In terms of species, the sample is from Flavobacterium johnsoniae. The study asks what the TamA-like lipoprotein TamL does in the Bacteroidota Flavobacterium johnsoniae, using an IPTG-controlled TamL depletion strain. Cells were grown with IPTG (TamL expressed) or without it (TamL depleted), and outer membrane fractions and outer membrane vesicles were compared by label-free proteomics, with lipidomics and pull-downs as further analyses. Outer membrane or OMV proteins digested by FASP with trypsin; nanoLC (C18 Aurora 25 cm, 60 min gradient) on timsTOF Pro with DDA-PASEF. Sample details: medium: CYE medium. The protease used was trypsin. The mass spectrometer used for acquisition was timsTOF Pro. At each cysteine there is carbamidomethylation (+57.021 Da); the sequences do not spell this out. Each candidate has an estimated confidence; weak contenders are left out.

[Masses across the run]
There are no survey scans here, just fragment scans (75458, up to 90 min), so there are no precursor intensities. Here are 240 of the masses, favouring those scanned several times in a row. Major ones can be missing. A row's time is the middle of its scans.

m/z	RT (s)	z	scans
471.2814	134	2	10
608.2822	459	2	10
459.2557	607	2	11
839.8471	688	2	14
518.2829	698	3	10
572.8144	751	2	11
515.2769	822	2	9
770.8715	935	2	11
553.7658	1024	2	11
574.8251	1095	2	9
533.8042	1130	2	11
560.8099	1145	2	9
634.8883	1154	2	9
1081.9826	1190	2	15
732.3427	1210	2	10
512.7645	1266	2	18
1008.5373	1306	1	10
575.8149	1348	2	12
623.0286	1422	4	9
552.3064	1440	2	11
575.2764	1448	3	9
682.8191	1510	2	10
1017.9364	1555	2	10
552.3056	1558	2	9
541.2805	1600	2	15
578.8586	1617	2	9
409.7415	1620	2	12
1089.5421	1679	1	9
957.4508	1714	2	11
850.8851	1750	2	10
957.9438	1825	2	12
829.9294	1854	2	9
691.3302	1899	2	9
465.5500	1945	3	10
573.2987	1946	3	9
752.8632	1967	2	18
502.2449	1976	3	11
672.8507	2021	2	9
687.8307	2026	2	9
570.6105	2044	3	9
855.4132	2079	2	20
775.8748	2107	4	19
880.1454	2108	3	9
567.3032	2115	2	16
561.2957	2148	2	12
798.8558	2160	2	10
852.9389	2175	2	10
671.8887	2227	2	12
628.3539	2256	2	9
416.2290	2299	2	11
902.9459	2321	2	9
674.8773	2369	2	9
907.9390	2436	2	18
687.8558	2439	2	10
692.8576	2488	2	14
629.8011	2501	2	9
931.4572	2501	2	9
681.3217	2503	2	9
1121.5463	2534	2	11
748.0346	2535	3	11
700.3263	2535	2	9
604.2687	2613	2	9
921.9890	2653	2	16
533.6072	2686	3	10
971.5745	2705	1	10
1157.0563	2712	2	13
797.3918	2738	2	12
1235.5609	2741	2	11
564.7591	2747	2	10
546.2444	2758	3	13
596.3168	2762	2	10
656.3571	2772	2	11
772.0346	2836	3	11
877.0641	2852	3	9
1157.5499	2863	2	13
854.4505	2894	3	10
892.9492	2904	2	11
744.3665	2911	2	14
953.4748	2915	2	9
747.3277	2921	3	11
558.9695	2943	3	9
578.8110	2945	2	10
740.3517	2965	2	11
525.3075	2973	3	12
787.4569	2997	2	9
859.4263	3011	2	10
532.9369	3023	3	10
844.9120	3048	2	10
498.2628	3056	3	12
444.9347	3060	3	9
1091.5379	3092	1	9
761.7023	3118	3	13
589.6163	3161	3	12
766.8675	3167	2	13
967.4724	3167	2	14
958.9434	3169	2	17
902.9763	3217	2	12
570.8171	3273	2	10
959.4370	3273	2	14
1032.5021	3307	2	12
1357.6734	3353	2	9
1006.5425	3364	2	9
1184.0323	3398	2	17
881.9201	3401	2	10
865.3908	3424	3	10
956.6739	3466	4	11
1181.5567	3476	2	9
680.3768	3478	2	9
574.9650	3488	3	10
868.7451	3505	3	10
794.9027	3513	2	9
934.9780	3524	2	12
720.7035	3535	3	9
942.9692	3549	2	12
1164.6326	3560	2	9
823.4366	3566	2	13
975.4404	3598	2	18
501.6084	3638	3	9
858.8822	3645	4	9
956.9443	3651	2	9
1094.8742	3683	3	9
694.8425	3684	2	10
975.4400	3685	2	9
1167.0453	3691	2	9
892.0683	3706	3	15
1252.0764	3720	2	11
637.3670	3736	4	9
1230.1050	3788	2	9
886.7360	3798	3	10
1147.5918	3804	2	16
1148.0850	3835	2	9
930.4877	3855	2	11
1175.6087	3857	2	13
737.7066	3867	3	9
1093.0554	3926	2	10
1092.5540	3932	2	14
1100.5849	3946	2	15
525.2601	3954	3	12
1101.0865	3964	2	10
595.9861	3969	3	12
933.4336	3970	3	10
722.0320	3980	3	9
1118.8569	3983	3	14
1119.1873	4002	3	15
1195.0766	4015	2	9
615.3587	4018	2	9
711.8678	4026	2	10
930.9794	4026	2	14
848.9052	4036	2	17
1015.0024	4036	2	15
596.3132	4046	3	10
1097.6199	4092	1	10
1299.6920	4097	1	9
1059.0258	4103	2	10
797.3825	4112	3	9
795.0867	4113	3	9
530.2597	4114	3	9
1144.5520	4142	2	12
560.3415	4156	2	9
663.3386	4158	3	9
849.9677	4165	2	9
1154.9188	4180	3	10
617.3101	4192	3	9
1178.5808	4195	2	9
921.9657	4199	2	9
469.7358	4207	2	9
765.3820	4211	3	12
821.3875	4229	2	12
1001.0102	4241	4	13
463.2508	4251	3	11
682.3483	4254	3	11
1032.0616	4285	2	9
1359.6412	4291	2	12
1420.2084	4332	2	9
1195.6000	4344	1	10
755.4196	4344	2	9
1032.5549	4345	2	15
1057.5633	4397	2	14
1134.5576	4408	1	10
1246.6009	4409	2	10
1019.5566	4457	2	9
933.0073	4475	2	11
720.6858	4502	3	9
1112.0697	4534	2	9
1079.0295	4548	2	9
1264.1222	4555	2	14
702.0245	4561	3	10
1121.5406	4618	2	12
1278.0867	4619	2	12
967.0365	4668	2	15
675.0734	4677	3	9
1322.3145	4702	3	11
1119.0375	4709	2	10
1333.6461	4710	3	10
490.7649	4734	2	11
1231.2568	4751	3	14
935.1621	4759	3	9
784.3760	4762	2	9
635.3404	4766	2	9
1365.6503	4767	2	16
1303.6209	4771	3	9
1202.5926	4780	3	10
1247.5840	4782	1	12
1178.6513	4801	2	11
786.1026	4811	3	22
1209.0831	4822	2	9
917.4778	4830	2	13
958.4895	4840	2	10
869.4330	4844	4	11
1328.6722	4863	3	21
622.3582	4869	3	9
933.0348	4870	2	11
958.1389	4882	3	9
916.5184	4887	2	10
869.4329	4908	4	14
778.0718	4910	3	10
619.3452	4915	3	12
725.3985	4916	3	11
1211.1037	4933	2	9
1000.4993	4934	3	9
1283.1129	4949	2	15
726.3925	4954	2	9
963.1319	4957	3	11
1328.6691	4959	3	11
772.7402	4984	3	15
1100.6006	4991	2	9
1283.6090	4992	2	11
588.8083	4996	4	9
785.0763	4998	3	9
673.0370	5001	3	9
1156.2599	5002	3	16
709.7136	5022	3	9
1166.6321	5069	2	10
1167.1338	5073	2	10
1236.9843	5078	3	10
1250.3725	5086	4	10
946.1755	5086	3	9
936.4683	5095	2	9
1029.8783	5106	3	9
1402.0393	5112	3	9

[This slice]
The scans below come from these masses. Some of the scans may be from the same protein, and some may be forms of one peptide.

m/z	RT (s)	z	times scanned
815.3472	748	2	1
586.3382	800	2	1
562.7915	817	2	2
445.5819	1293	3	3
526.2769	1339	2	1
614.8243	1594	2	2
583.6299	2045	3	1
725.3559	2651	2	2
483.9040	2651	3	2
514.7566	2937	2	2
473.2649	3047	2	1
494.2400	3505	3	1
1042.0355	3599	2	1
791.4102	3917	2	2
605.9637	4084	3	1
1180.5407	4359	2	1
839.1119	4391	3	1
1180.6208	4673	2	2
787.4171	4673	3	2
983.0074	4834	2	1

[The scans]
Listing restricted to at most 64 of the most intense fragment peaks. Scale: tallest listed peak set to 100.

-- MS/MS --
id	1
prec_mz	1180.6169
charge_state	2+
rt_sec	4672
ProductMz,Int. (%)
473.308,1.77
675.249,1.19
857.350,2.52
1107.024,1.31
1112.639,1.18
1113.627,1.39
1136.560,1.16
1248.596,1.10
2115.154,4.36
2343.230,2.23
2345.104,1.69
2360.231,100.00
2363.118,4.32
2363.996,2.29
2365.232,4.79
Peptide: MNHYETVFILNPVLSEVQVK, probability 0.60
From: Small ribosomal subunit protein bS6 (rpsF, A5FE77), if the peptide is right
Explained peaks: 2360.231 p, 2115.154 y18, 857.350 b7-H2O, 473.308 y4, 675.249 b5, 1112.639 y10, 1248.596 b10

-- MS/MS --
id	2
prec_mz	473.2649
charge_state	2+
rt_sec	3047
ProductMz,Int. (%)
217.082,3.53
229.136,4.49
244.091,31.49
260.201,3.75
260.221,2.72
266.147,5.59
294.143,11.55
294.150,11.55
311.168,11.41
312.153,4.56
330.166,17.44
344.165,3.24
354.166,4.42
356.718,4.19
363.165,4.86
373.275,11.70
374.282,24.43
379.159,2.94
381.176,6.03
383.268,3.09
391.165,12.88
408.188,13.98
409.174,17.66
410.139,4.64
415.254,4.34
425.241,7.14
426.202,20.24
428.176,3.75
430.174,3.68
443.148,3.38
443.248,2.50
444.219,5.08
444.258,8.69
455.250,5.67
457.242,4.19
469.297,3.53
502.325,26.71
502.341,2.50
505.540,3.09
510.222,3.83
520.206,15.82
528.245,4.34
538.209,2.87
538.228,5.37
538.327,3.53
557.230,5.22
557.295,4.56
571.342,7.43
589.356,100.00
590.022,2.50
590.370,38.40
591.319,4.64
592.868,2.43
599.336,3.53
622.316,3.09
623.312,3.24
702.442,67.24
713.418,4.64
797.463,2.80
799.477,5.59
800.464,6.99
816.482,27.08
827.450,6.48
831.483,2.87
Peptide: ENISEILK, probability 0.99
From: 3-methyl-2-oxobutanoate dehydrogenase (2-methylpropanoyl-transferring) (Fjoh_4512, A5FBA2)
Explained peaks: 589.356 y5, 702.442 y6, 244.091 b2, 816.482 y7, 502.325 y4, 426.202 b4-H2O, 330.166 internal ISE, 373.275 y3, 571.342 y5-H2O, 260.201 y2, 217.082 internal SE, 443.248 internal ISEI

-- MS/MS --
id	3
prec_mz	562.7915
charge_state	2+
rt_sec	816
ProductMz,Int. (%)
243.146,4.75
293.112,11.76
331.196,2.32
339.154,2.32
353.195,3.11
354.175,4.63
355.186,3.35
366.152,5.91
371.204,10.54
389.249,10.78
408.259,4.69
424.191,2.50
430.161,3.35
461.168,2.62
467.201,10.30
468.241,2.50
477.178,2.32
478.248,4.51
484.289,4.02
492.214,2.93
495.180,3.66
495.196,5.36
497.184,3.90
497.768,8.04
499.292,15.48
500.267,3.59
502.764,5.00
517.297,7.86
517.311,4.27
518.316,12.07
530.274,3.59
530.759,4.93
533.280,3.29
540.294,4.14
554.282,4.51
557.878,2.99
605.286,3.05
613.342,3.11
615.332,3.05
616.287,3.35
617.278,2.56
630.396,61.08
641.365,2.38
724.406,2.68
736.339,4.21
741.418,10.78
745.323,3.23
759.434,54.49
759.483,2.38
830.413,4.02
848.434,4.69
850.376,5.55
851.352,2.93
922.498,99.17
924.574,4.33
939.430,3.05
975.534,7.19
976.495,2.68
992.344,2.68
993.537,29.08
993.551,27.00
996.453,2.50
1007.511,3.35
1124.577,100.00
Peptide: MAYEIQNKK, probability 0.99
From: Small ribosomal subunit protein bS6 (rpsF, A5FE77)
Explained peaks: 1124.577 p, 922.498 y7, 630.396 y5, 759.434 y6, 993.537 y8, 293.112 internal YE, 389.249 y3, 741.418 y6-H2O, 371.204 internal QNK, 975.534 y8-H2O, 366.152 b3, 850.376 b7, 495.196 b4, 243.146 internal NK, 554.282 p-NH3++, 517.311 y4, 736.339 b6, 484.289 internal IQNK, 976.495 y8-NH3, 477.178 b4-H2O

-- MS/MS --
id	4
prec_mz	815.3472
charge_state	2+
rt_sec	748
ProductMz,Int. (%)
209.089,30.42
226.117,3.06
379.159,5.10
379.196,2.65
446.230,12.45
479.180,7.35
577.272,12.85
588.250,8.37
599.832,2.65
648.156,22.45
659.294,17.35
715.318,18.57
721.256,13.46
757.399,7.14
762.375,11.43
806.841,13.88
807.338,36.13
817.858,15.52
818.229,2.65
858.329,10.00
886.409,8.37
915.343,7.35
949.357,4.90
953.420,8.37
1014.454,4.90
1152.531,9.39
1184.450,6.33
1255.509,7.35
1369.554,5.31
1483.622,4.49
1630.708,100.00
Peptide: AEDYHQNYYANNK, probability 0.99
From: Peptide methionine sulfoxide reductase MsrA (msrA, A5FNB2)
Explained peaks: 715.318 y11++, 806.841 p-NH3++, 446.230 y4, 858.329 b7, 886.409 y7, 479.180 b4, 1255.509 b10, 1184.450 b9, 1369.554 b11, 1014.454 y8

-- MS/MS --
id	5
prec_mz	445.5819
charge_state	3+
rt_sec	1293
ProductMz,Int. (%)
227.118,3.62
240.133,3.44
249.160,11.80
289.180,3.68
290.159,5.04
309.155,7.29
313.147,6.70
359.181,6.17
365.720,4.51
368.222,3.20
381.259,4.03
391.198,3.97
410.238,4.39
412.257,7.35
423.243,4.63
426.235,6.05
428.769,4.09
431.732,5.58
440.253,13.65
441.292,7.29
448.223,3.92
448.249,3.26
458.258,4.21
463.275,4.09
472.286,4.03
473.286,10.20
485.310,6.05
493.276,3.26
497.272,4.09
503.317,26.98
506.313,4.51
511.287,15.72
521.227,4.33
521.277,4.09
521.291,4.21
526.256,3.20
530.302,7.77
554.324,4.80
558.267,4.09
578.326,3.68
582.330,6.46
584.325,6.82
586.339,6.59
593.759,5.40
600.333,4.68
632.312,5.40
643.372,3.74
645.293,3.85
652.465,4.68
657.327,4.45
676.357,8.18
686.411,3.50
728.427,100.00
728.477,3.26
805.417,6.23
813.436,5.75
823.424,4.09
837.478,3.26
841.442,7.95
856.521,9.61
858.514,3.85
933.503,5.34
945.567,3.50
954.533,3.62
Peptide: YLDSKPQTLAAK, probability 0.90
From: 3-methyl-2-oxobutanoate dehydrogenase (2-methylpropanoyl-transferring) (Fjoh_4512, A5FBA2)
Explained peaks: 728.427 y7, 503.317 y5, 511.287 internal PQTLA, 440.253 internal PQTL, 249.160 a2, 856.521 y8, 586.339 y11++, 485.310 y5-H2O, 428.769 y8++, 463.275 y9-H2O++, 521.277 y10-NH3++, 472.286 y9++

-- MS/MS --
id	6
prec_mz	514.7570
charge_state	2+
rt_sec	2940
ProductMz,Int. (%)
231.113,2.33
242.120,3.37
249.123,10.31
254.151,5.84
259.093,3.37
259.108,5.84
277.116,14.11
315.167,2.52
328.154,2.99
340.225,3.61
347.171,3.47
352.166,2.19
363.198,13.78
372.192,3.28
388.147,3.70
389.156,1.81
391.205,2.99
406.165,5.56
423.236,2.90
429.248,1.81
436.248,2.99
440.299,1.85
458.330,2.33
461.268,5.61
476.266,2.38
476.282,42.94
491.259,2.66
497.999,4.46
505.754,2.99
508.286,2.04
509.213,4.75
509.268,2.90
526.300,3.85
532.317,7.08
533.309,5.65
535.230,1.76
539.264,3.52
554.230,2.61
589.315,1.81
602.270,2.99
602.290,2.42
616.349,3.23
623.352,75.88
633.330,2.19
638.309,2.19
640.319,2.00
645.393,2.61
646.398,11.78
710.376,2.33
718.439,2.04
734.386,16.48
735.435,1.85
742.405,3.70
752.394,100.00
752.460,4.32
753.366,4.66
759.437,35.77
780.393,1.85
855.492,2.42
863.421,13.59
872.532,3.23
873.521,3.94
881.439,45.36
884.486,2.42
Peptide: FEEFLTSR, probability 0.99
From: Small ribosomal subunit protein bS6 (rpsF, A5FE77)
Explained peaks: 752.394 y6, 623.352 y5, 881.439 y7, 476.282 y4, 734.386 y6-H2O, 277.116 b2, 363.198 y3, 863.421 y7-H2O, 249.123 a2, 259.108 b2-H2O, 406.165 b3, 388.147 b3-H2O, 259.093 internal EE, 505.754 p-H2O++

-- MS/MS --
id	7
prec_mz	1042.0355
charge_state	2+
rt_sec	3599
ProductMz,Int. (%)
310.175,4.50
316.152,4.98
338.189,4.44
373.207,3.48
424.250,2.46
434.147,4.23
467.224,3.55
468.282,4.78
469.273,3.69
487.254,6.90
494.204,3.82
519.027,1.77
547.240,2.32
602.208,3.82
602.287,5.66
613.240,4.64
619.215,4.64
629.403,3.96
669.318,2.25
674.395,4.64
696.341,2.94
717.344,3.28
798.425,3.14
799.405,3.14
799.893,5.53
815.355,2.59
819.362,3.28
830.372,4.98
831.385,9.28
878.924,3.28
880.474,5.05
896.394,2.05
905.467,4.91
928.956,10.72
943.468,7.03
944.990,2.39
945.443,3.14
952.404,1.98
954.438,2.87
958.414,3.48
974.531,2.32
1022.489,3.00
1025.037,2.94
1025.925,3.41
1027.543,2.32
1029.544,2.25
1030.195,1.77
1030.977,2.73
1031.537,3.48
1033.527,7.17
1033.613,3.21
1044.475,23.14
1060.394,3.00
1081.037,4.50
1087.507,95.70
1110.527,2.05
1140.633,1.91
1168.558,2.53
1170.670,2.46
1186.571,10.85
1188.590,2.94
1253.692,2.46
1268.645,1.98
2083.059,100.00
Peptide: no peptide assigned

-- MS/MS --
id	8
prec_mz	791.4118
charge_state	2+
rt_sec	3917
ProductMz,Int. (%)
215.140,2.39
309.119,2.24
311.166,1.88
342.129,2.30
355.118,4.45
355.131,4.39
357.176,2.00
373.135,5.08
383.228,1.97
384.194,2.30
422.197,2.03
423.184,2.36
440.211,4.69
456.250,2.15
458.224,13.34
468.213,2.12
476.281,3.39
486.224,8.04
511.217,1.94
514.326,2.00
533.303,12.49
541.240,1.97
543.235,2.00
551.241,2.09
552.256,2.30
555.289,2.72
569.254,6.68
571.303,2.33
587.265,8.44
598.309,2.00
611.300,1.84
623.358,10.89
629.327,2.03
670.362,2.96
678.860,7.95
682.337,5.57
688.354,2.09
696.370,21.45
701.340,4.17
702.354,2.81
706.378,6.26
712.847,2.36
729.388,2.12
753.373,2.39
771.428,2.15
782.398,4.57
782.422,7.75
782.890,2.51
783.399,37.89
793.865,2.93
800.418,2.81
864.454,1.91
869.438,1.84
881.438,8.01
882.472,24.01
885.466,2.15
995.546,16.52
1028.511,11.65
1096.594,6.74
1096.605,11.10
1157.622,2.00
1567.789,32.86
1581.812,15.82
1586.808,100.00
Peptide: EGADITLVSYGSTLR, probability 0.99
From: 3-methyl-2-oxobutanoate dehydrogenase (2-methylpropanoyl-transferring) (Fjoh_4512, A5FBA2)
Explained peaks: 783.399 y7, 882.472 y8, 696.370 y6, 995.546 y9, 1581.812 p, 458.224 a5, 533.303 y5, 1096.605 y10, 587.265 b6, 486.224 b5, 569.254 b6-H2O, 682.337 b7-H2O, 373.135 b4, 782.398 p-H2O++, 355.131 b4-H2O, 476.281 y4, 782.890 p-NH3++, 468.213 b5-H2O, 357.176 internal GADI, 864.454 y8-H2O

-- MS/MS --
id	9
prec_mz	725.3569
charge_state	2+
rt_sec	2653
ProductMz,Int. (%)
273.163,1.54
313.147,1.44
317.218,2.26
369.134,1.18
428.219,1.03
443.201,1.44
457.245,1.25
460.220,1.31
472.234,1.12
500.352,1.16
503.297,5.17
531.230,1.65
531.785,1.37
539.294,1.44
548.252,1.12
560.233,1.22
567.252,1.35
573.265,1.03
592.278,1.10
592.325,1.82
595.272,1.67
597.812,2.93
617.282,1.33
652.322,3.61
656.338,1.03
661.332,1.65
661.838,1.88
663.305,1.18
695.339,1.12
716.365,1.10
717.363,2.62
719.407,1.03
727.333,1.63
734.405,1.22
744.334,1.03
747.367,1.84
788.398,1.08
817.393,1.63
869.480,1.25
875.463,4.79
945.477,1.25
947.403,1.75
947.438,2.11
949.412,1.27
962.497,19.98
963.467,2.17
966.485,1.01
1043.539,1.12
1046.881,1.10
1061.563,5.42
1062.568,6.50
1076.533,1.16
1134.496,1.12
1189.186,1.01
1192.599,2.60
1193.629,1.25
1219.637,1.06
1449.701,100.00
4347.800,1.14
Peptide: GAEMVSKEDWGLK, probability 0.99
From: Small ribosomal subunit protein bS6 (rpsF, A5FE77)
Explained peaks: 1449.701 p, 962.497 y8, 1062.568 y9 M+1, 1061.563 y9, 503.297 y4, 875.463 y7, 652.322 y11-H2O++, 1192.599 y10, 317.218 y3, 661.838 y11++ M+1, 747.367 y6, 947.403 b9, 661.332 y11++, 567.252 b10++, 945.477 y8-NH3, 1043.539 y9-H2O

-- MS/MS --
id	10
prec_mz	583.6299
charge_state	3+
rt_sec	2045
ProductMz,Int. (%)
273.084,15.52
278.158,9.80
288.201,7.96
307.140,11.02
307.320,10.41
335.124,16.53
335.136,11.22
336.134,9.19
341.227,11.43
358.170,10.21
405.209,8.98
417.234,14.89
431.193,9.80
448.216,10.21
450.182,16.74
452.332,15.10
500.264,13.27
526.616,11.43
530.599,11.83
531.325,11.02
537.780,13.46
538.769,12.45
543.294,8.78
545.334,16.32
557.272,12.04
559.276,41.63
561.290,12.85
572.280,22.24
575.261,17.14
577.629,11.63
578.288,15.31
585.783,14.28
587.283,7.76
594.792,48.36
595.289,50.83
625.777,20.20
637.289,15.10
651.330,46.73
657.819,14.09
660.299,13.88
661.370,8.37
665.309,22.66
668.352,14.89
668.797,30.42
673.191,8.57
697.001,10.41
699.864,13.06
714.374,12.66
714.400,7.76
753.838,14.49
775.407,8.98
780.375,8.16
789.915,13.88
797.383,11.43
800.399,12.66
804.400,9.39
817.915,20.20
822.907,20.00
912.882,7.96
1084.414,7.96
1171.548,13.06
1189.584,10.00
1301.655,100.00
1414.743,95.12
Peptide: NGYLINYHNDKELR, probability 0.99
From: Candidate alpha-glycosyltransferase Glycosyltransferase family 4 (Fjoh_0341, A5FN36)
Explained peaks: 1301.655 y10, 1414.743 y11, 595.289 y9++ M+1, 594.792 y9++, 651.330 y10++, 817.915 y13++, 545.334 y4, 585.783 y9-H2O++, 657.819 b11-H2O++, 537.780 y8++, 1171.548 y9-NH3, 577.629 p-H2O+++, 335.136 b3, 307.140 a3, 358.170 internal NDK, 448.216 b4, 431.193 b4-NH3, 543.294 b5-H2O, 288.201 y2

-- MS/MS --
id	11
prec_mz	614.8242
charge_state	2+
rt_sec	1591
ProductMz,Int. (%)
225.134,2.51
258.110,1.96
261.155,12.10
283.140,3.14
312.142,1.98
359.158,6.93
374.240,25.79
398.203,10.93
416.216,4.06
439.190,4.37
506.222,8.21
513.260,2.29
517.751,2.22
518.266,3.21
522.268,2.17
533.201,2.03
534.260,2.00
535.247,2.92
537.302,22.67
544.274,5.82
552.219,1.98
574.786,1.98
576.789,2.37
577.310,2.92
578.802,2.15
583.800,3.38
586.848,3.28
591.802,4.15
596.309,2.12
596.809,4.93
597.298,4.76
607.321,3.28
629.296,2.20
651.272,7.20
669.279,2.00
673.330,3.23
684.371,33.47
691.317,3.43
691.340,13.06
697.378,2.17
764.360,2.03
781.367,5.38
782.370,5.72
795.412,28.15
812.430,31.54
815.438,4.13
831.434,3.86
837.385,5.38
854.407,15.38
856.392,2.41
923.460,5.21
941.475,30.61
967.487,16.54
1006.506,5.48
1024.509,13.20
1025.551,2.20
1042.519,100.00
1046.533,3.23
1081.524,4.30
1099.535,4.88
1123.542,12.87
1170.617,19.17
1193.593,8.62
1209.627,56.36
Peptide: unknown

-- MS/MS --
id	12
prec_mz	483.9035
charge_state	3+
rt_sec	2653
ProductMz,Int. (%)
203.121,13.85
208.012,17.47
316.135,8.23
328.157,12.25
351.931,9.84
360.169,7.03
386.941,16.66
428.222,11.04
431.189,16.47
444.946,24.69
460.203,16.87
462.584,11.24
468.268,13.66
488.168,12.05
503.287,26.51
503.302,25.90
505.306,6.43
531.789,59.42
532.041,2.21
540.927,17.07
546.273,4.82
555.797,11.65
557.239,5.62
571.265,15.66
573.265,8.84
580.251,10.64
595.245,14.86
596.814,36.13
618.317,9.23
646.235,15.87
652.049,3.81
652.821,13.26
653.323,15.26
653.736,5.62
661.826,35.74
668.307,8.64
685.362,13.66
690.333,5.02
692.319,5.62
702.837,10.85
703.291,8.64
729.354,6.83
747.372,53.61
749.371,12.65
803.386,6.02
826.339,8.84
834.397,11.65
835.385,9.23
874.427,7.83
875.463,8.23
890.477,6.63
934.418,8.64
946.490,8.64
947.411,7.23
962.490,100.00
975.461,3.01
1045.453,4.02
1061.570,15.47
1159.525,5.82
Same neutral mass as scan 9, at another charge and at about the same time. Recurring here: scan 9's b9, y4, y6, y7, y8 and y9.
Peptide: GAEMVSKEDWGLK, probability 0.99
From: Small ribosomal subunit protein bS6 (rpsF, A5FE77)
Explained peaks: 962.490 y8, 747.372 y6, 596.814 y10++, 503.302 y4, 460.203 internal SKED, 1061.570 y9, 653.323 y11-NH3++ M+1, 652.821 y11-NH3++, 618.317 y5, 875.463 y7, 947.411 b9, 729.354 y6-H2O, 557.239 b6-H2O

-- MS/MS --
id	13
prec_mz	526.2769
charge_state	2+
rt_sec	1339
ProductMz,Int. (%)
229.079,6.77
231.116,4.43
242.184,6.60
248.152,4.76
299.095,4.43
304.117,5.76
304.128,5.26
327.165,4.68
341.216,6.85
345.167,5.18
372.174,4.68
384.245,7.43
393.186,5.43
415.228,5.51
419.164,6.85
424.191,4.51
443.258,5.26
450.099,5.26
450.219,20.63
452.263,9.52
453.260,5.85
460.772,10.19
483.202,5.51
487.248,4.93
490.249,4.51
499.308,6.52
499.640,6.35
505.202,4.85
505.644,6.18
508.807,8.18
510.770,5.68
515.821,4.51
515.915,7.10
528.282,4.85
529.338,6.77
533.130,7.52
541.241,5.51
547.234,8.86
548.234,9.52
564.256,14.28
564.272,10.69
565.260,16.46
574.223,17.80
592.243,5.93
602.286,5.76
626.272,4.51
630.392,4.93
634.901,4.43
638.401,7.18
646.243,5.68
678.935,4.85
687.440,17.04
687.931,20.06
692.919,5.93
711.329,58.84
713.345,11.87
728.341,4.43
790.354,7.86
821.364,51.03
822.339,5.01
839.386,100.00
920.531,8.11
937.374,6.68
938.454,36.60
Peptide: IVQSYDQAK, probability 0.80
From: a variant or close relative of Iron complex transport system substrate-binding protein (SAMN05444388_10364, A0A1M5KHX9), if the peptide is right
Explained peaks: 839.386 y7, 711.329 y6, 821.364 y7-H2O, 938.454 y8, 341.216 b3

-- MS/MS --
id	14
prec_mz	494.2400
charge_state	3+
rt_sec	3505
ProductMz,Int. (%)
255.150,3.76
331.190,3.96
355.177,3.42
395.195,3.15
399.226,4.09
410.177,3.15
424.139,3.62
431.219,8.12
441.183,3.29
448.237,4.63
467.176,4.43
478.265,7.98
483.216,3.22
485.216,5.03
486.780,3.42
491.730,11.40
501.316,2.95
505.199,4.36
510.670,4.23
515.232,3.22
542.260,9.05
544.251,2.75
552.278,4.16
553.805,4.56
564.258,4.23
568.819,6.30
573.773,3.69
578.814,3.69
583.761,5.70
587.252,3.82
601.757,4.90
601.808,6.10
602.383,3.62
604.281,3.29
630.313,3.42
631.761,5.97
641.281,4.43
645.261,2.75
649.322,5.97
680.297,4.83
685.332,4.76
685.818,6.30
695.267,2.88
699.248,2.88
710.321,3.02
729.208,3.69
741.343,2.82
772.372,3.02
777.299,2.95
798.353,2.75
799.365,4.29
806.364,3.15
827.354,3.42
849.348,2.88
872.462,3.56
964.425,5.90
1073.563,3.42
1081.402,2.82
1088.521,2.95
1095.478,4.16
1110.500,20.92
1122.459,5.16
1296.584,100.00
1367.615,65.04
Peptide: LAWERDFDCIR, probability 0.90
From: 3-methyl-2-oxobutanoate dehydrogenase (2-methylpropanoyl-transferring) (Fjoh_4512, A5FBA2)
Explained peaks: 1296.584 y9, 1367.615 y10, 1110.500 y8, 964.425 y7-NH3, 448.237 y3, 710.321 y5

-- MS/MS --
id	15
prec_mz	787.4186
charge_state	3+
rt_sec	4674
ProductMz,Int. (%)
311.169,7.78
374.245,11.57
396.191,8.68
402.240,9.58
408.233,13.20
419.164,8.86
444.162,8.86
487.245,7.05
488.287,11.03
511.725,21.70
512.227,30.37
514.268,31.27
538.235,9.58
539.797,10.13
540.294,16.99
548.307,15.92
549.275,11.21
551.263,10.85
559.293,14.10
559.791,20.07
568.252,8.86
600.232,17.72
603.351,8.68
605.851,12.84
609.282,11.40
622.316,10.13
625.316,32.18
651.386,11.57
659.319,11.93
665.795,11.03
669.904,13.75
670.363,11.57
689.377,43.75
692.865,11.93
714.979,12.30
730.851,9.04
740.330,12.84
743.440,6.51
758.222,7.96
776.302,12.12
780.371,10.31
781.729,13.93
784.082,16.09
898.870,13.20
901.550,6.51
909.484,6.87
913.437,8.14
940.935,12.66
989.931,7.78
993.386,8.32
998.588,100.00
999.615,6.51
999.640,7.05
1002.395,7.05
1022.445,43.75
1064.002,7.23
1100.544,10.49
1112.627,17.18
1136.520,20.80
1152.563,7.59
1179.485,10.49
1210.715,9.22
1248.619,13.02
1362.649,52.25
Peptide: MNHYETVFILNPVLSEVQVK, probability 0.90
From: Small ribosomal subunit protein bS6 (rpsF, A5FE77)
Explained peaks: 998.588 y9, 1362.649 b11, 689.377 y6, 1022.445 b8, 511.725 b8++, 1112.627 y10, 548.307 y10-NH3++, 781.729 p-NH3+++, 669.904 y12++, 1248.619 b10, 776.302 b6, 374.245 y3, 488.287 internal FILN, 743.440 y13++, 901.550 y8

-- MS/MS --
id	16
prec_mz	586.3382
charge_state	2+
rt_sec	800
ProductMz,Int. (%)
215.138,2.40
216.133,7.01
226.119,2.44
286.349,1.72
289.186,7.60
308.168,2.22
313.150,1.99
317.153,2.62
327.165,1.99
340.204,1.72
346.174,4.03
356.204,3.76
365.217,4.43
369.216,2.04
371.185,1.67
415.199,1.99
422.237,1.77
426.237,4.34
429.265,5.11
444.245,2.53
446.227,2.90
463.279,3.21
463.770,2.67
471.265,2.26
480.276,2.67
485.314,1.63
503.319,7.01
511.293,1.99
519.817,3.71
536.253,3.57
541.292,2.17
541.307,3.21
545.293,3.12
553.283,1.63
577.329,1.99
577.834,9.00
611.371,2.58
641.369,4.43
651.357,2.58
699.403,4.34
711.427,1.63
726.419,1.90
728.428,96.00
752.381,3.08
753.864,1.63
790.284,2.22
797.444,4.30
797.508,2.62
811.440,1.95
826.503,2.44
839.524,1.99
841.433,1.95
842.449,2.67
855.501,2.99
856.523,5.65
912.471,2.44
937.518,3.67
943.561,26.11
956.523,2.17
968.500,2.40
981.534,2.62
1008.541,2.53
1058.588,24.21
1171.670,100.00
Relative to scan 5, this peptide measures about 163.06 Da lighter. Recurring here: that scan's y5, y7 and y8.
Peptide: LDSKPQTLAAK, probability 0.99
From: 3-methyl-2-oxobutanoate dehydrogenase (2-methylpropanoyl-transferring) (Fjoh_4512, A5FBA2)
Explained peaks: 1171.670 p, 728.428 y7, 943.561 y9, 1058.588 y10, 289.186 y3, 216.133 internal SK, 503.319 y5, 856.523 y8, 426.237 b4-H2O, 356.204 y7-NH3++, 463.279 y9-H2O++, 463.770 y9-NH3++, 444.245 b4, 1008.541 b10-NH3, 226.119 internal PQ, 215.138 internal TL, 541.292 b5, 327.165 internal PQT, 577.329 p-H2O++

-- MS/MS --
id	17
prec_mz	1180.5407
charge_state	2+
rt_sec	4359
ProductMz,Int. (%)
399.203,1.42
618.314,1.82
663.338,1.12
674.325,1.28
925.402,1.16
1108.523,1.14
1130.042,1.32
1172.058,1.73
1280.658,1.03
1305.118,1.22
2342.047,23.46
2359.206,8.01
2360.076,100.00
Peptide: QFFAGLYGHTDLNYDPMSAGR, probability 0.60
From: 3-methyl-2-oxobutanoate dehydrogenase (2-methylpropanoyl-transferring) (Fjoh_4512, A5FBA2), if the peptide is right
Explained peaks: 2360.076 p, 618.314 y6, 925.402 y17-NH3++

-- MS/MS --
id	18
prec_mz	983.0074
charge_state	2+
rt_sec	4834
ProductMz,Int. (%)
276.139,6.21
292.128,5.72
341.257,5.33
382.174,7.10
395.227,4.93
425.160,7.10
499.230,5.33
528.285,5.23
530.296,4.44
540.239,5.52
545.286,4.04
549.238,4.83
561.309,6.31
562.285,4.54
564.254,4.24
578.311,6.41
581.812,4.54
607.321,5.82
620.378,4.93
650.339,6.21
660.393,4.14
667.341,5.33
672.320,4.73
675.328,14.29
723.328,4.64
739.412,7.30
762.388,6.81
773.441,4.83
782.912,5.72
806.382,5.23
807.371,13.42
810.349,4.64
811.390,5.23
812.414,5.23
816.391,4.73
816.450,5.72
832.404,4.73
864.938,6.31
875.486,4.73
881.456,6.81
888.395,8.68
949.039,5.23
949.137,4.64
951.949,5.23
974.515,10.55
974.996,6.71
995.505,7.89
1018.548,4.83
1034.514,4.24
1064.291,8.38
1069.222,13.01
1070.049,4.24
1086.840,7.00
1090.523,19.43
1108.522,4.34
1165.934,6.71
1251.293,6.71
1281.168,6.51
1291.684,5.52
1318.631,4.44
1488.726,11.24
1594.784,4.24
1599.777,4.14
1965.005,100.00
Peptide: VGLTLYDLGNIMN[Deamidated]GDIQK, probability 0.70; else VGLTLYDLGNIMNGDIQ[Deamidated]K, probability 0.10
Positional isomers that this scan does not fully resolve.
From: Peptide chain release factor 1 (prfA, A5FHI8), if the peptide is right
Explained peaks under the best match: 1965.005 p, 1090.523 y10, 675.328 y6, 806.382 y7, 875.486 b8, 1318.631 y12, 1594.784 y14

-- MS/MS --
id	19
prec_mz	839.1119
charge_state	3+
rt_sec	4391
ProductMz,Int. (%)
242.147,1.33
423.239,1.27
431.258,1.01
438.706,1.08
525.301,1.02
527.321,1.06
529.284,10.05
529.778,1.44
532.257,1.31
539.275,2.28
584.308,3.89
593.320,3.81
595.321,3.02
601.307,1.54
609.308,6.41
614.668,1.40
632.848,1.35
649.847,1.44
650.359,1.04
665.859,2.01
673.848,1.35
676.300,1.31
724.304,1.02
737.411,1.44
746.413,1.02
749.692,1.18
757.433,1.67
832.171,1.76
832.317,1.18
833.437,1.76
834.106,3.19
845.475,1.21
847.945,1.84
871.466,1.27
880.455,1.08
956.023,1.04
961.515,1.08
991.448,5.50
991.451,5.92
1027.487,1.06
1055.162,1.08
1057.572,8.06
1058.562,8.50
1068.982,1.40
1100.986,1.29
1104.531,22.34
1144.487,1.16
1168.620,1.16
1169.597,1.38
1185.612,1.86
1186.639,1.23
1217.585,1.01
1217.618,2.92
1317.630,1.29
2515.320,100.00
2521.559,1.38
Peptide: QRFDEISDLIIQPDVISDQKR, probability 0.90
From: Peptide chain release factor 1 (prfA, A5FHI8)
Explained peaks: 2515.320 p, 1104.531 b9, 529.284 y9++, 1057.572 y9, 609.308 b10++, 991.448 b8, 584.308 y10-H2O++, 593.320 y10++, 1217.618 b10, 665.859 b11++, 1185.612 y10, 833.437 p-NH3+++, 649.847 y11++, 676.300 b5, 423.239 y7++, 845.475 y7, 438.706 b7++, 746.413 y6

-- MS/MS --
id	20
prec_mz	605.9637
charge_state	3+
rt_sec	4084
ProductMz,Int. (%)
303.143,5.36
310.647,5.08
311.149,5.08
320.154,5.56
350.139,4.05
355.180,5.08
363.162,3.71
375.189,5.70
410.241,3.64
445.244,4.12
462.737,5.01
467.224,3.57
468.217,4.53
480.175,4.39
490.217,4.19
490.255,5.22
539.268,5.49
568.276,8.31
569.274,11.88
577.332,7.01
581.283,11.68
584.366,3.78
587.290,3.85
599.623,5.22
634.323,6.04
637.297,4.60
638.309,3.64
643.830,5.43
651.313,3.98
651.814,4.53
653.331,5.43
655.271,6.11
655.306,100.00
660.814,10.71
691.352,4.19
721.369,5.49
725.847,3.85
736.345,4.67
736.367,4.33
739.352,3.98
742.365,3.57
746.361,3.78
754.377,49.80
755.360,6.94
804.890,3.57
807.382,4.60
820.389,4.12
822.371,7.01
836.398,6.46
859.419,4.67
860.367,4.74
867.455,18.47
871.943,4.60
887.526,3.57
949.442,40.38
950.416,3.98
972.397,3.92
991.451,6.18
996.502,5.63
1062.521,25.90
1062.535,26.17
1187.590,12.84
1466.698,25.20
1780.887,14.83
Peptide: VKGWDYAELVSTYER, probability 0.90
From: 3-methyl-2-oxobutanoate dehydrogenase (2-methylpropanoyl-transferring) (Fjoh_4512, A5FBA2)
Explained peaks: 655.306 y5, 754.377 y6, 949.442 b8, 1062.521 b9, 867.455 y7, 569.274 b5-NH3, 568.276 y4, 375.189 b6++, 996.502 y8, 637.297 y5-H2O, 736.367 y6-H2O, 820.389 b7, 467.224 y3

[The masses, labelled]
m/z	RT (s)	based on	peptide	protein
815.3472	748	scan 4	AEDYHQNYYANNK	msrA
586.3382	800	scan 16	LDSKPQTLAAK	3-methyl-2-oxobutanoate dehydrogenase (2-methylpropanoyl-transferring) (A5FBA2)
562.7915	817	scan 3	MAYEIQNKK	rpsF
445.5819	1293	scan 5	YLDSKPQTLAAK	3-methyl-2-oxobutanoate dehydrogenase (2-methylpropanoyl-transferring) (A5FBA2)
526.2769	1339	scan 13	IVQSYDQAK (uncertain)	a variant or close relative of Iron complex transport system substrate-binding protein (A0A1M5KHX9), if the peptide is right
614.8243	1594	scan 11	unassigned	-
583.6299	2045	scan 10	NGYLINYHNDKELR	Candidate alpha-glycosyltransferase Glycosyltransferase family 4 (A5FN36)
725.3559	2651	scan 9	GAEMVSKEDWGLK	rpsF
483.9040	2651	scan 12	GAEMVSKEDWGLK	rpsF
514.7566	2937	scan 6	FEEFLTSR	rpsF
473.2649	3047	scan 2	ENISEILK	3-methyl-2-oxobutanoate dehydrogenase (2-methylpropanoyl-transferring) (A5FBA2)
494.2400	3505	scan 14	LAWERDFDCIR	3-methyl-2-oxobutanoate dehydrogenase (2-methylpropanoyl-transferring) (A5FBA2)
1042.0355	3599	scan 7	unassigned	-
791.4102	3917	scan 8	EGADITLVSYGSTLR	3-methyl-2-oxobutanoate dehydrogenase (2-methylpropanoyl-transferring) (A5FBA2)
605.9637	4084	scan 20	VKGWDYAELVSTYER	3-methyl-2-oxobutanoate dehydrogenase (2-methylpropanoyl-transferring) (A5FBA2)
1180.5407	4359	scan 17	QFFAGLYGHTDLNYDPMSAGR (uncertain)	3-methyl-2-oxobutanoate dehydrogenase (2-methylpropanoyl-transferring) (A5FBA2), if the peptide is right
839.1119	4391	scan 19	QRFDEISDLIIQPDVISDQKR	prfA
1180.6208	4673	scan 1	MNHYETVFILNPVLSEVQVK (uncertain)	rpsF, if the peptide is right
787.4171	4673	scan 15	MNHYETVFILNPVLSEVQVK	rpsF
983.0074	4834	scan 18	VGLTLYDLGNIMN[Deamidated]GDIQK (uncertain)	prfA, if the peptide is right

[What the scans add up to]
- Scans 2, 5, 8, 14, 16 and 20: 6 peptides of 3-methyl-2-oxobutanoate dehydrogenase (2-methylpropanoyl-transferring) (Fjoh_4512, A5FBA2). These scans cover residues 231-238, 254-268, 308-318, 666-680 and 751-762 of its 804 residues. Scan 17 may belong here too.
- Scans 3, 6, 9, 12 and 15: 4 peptides of Small ribosomal subunit protein bS6 (rpsF, A5FE77). These scans cover residues 1-20, 26-46 and 48-56 of its 113 residues. Scan 1 may belong here too.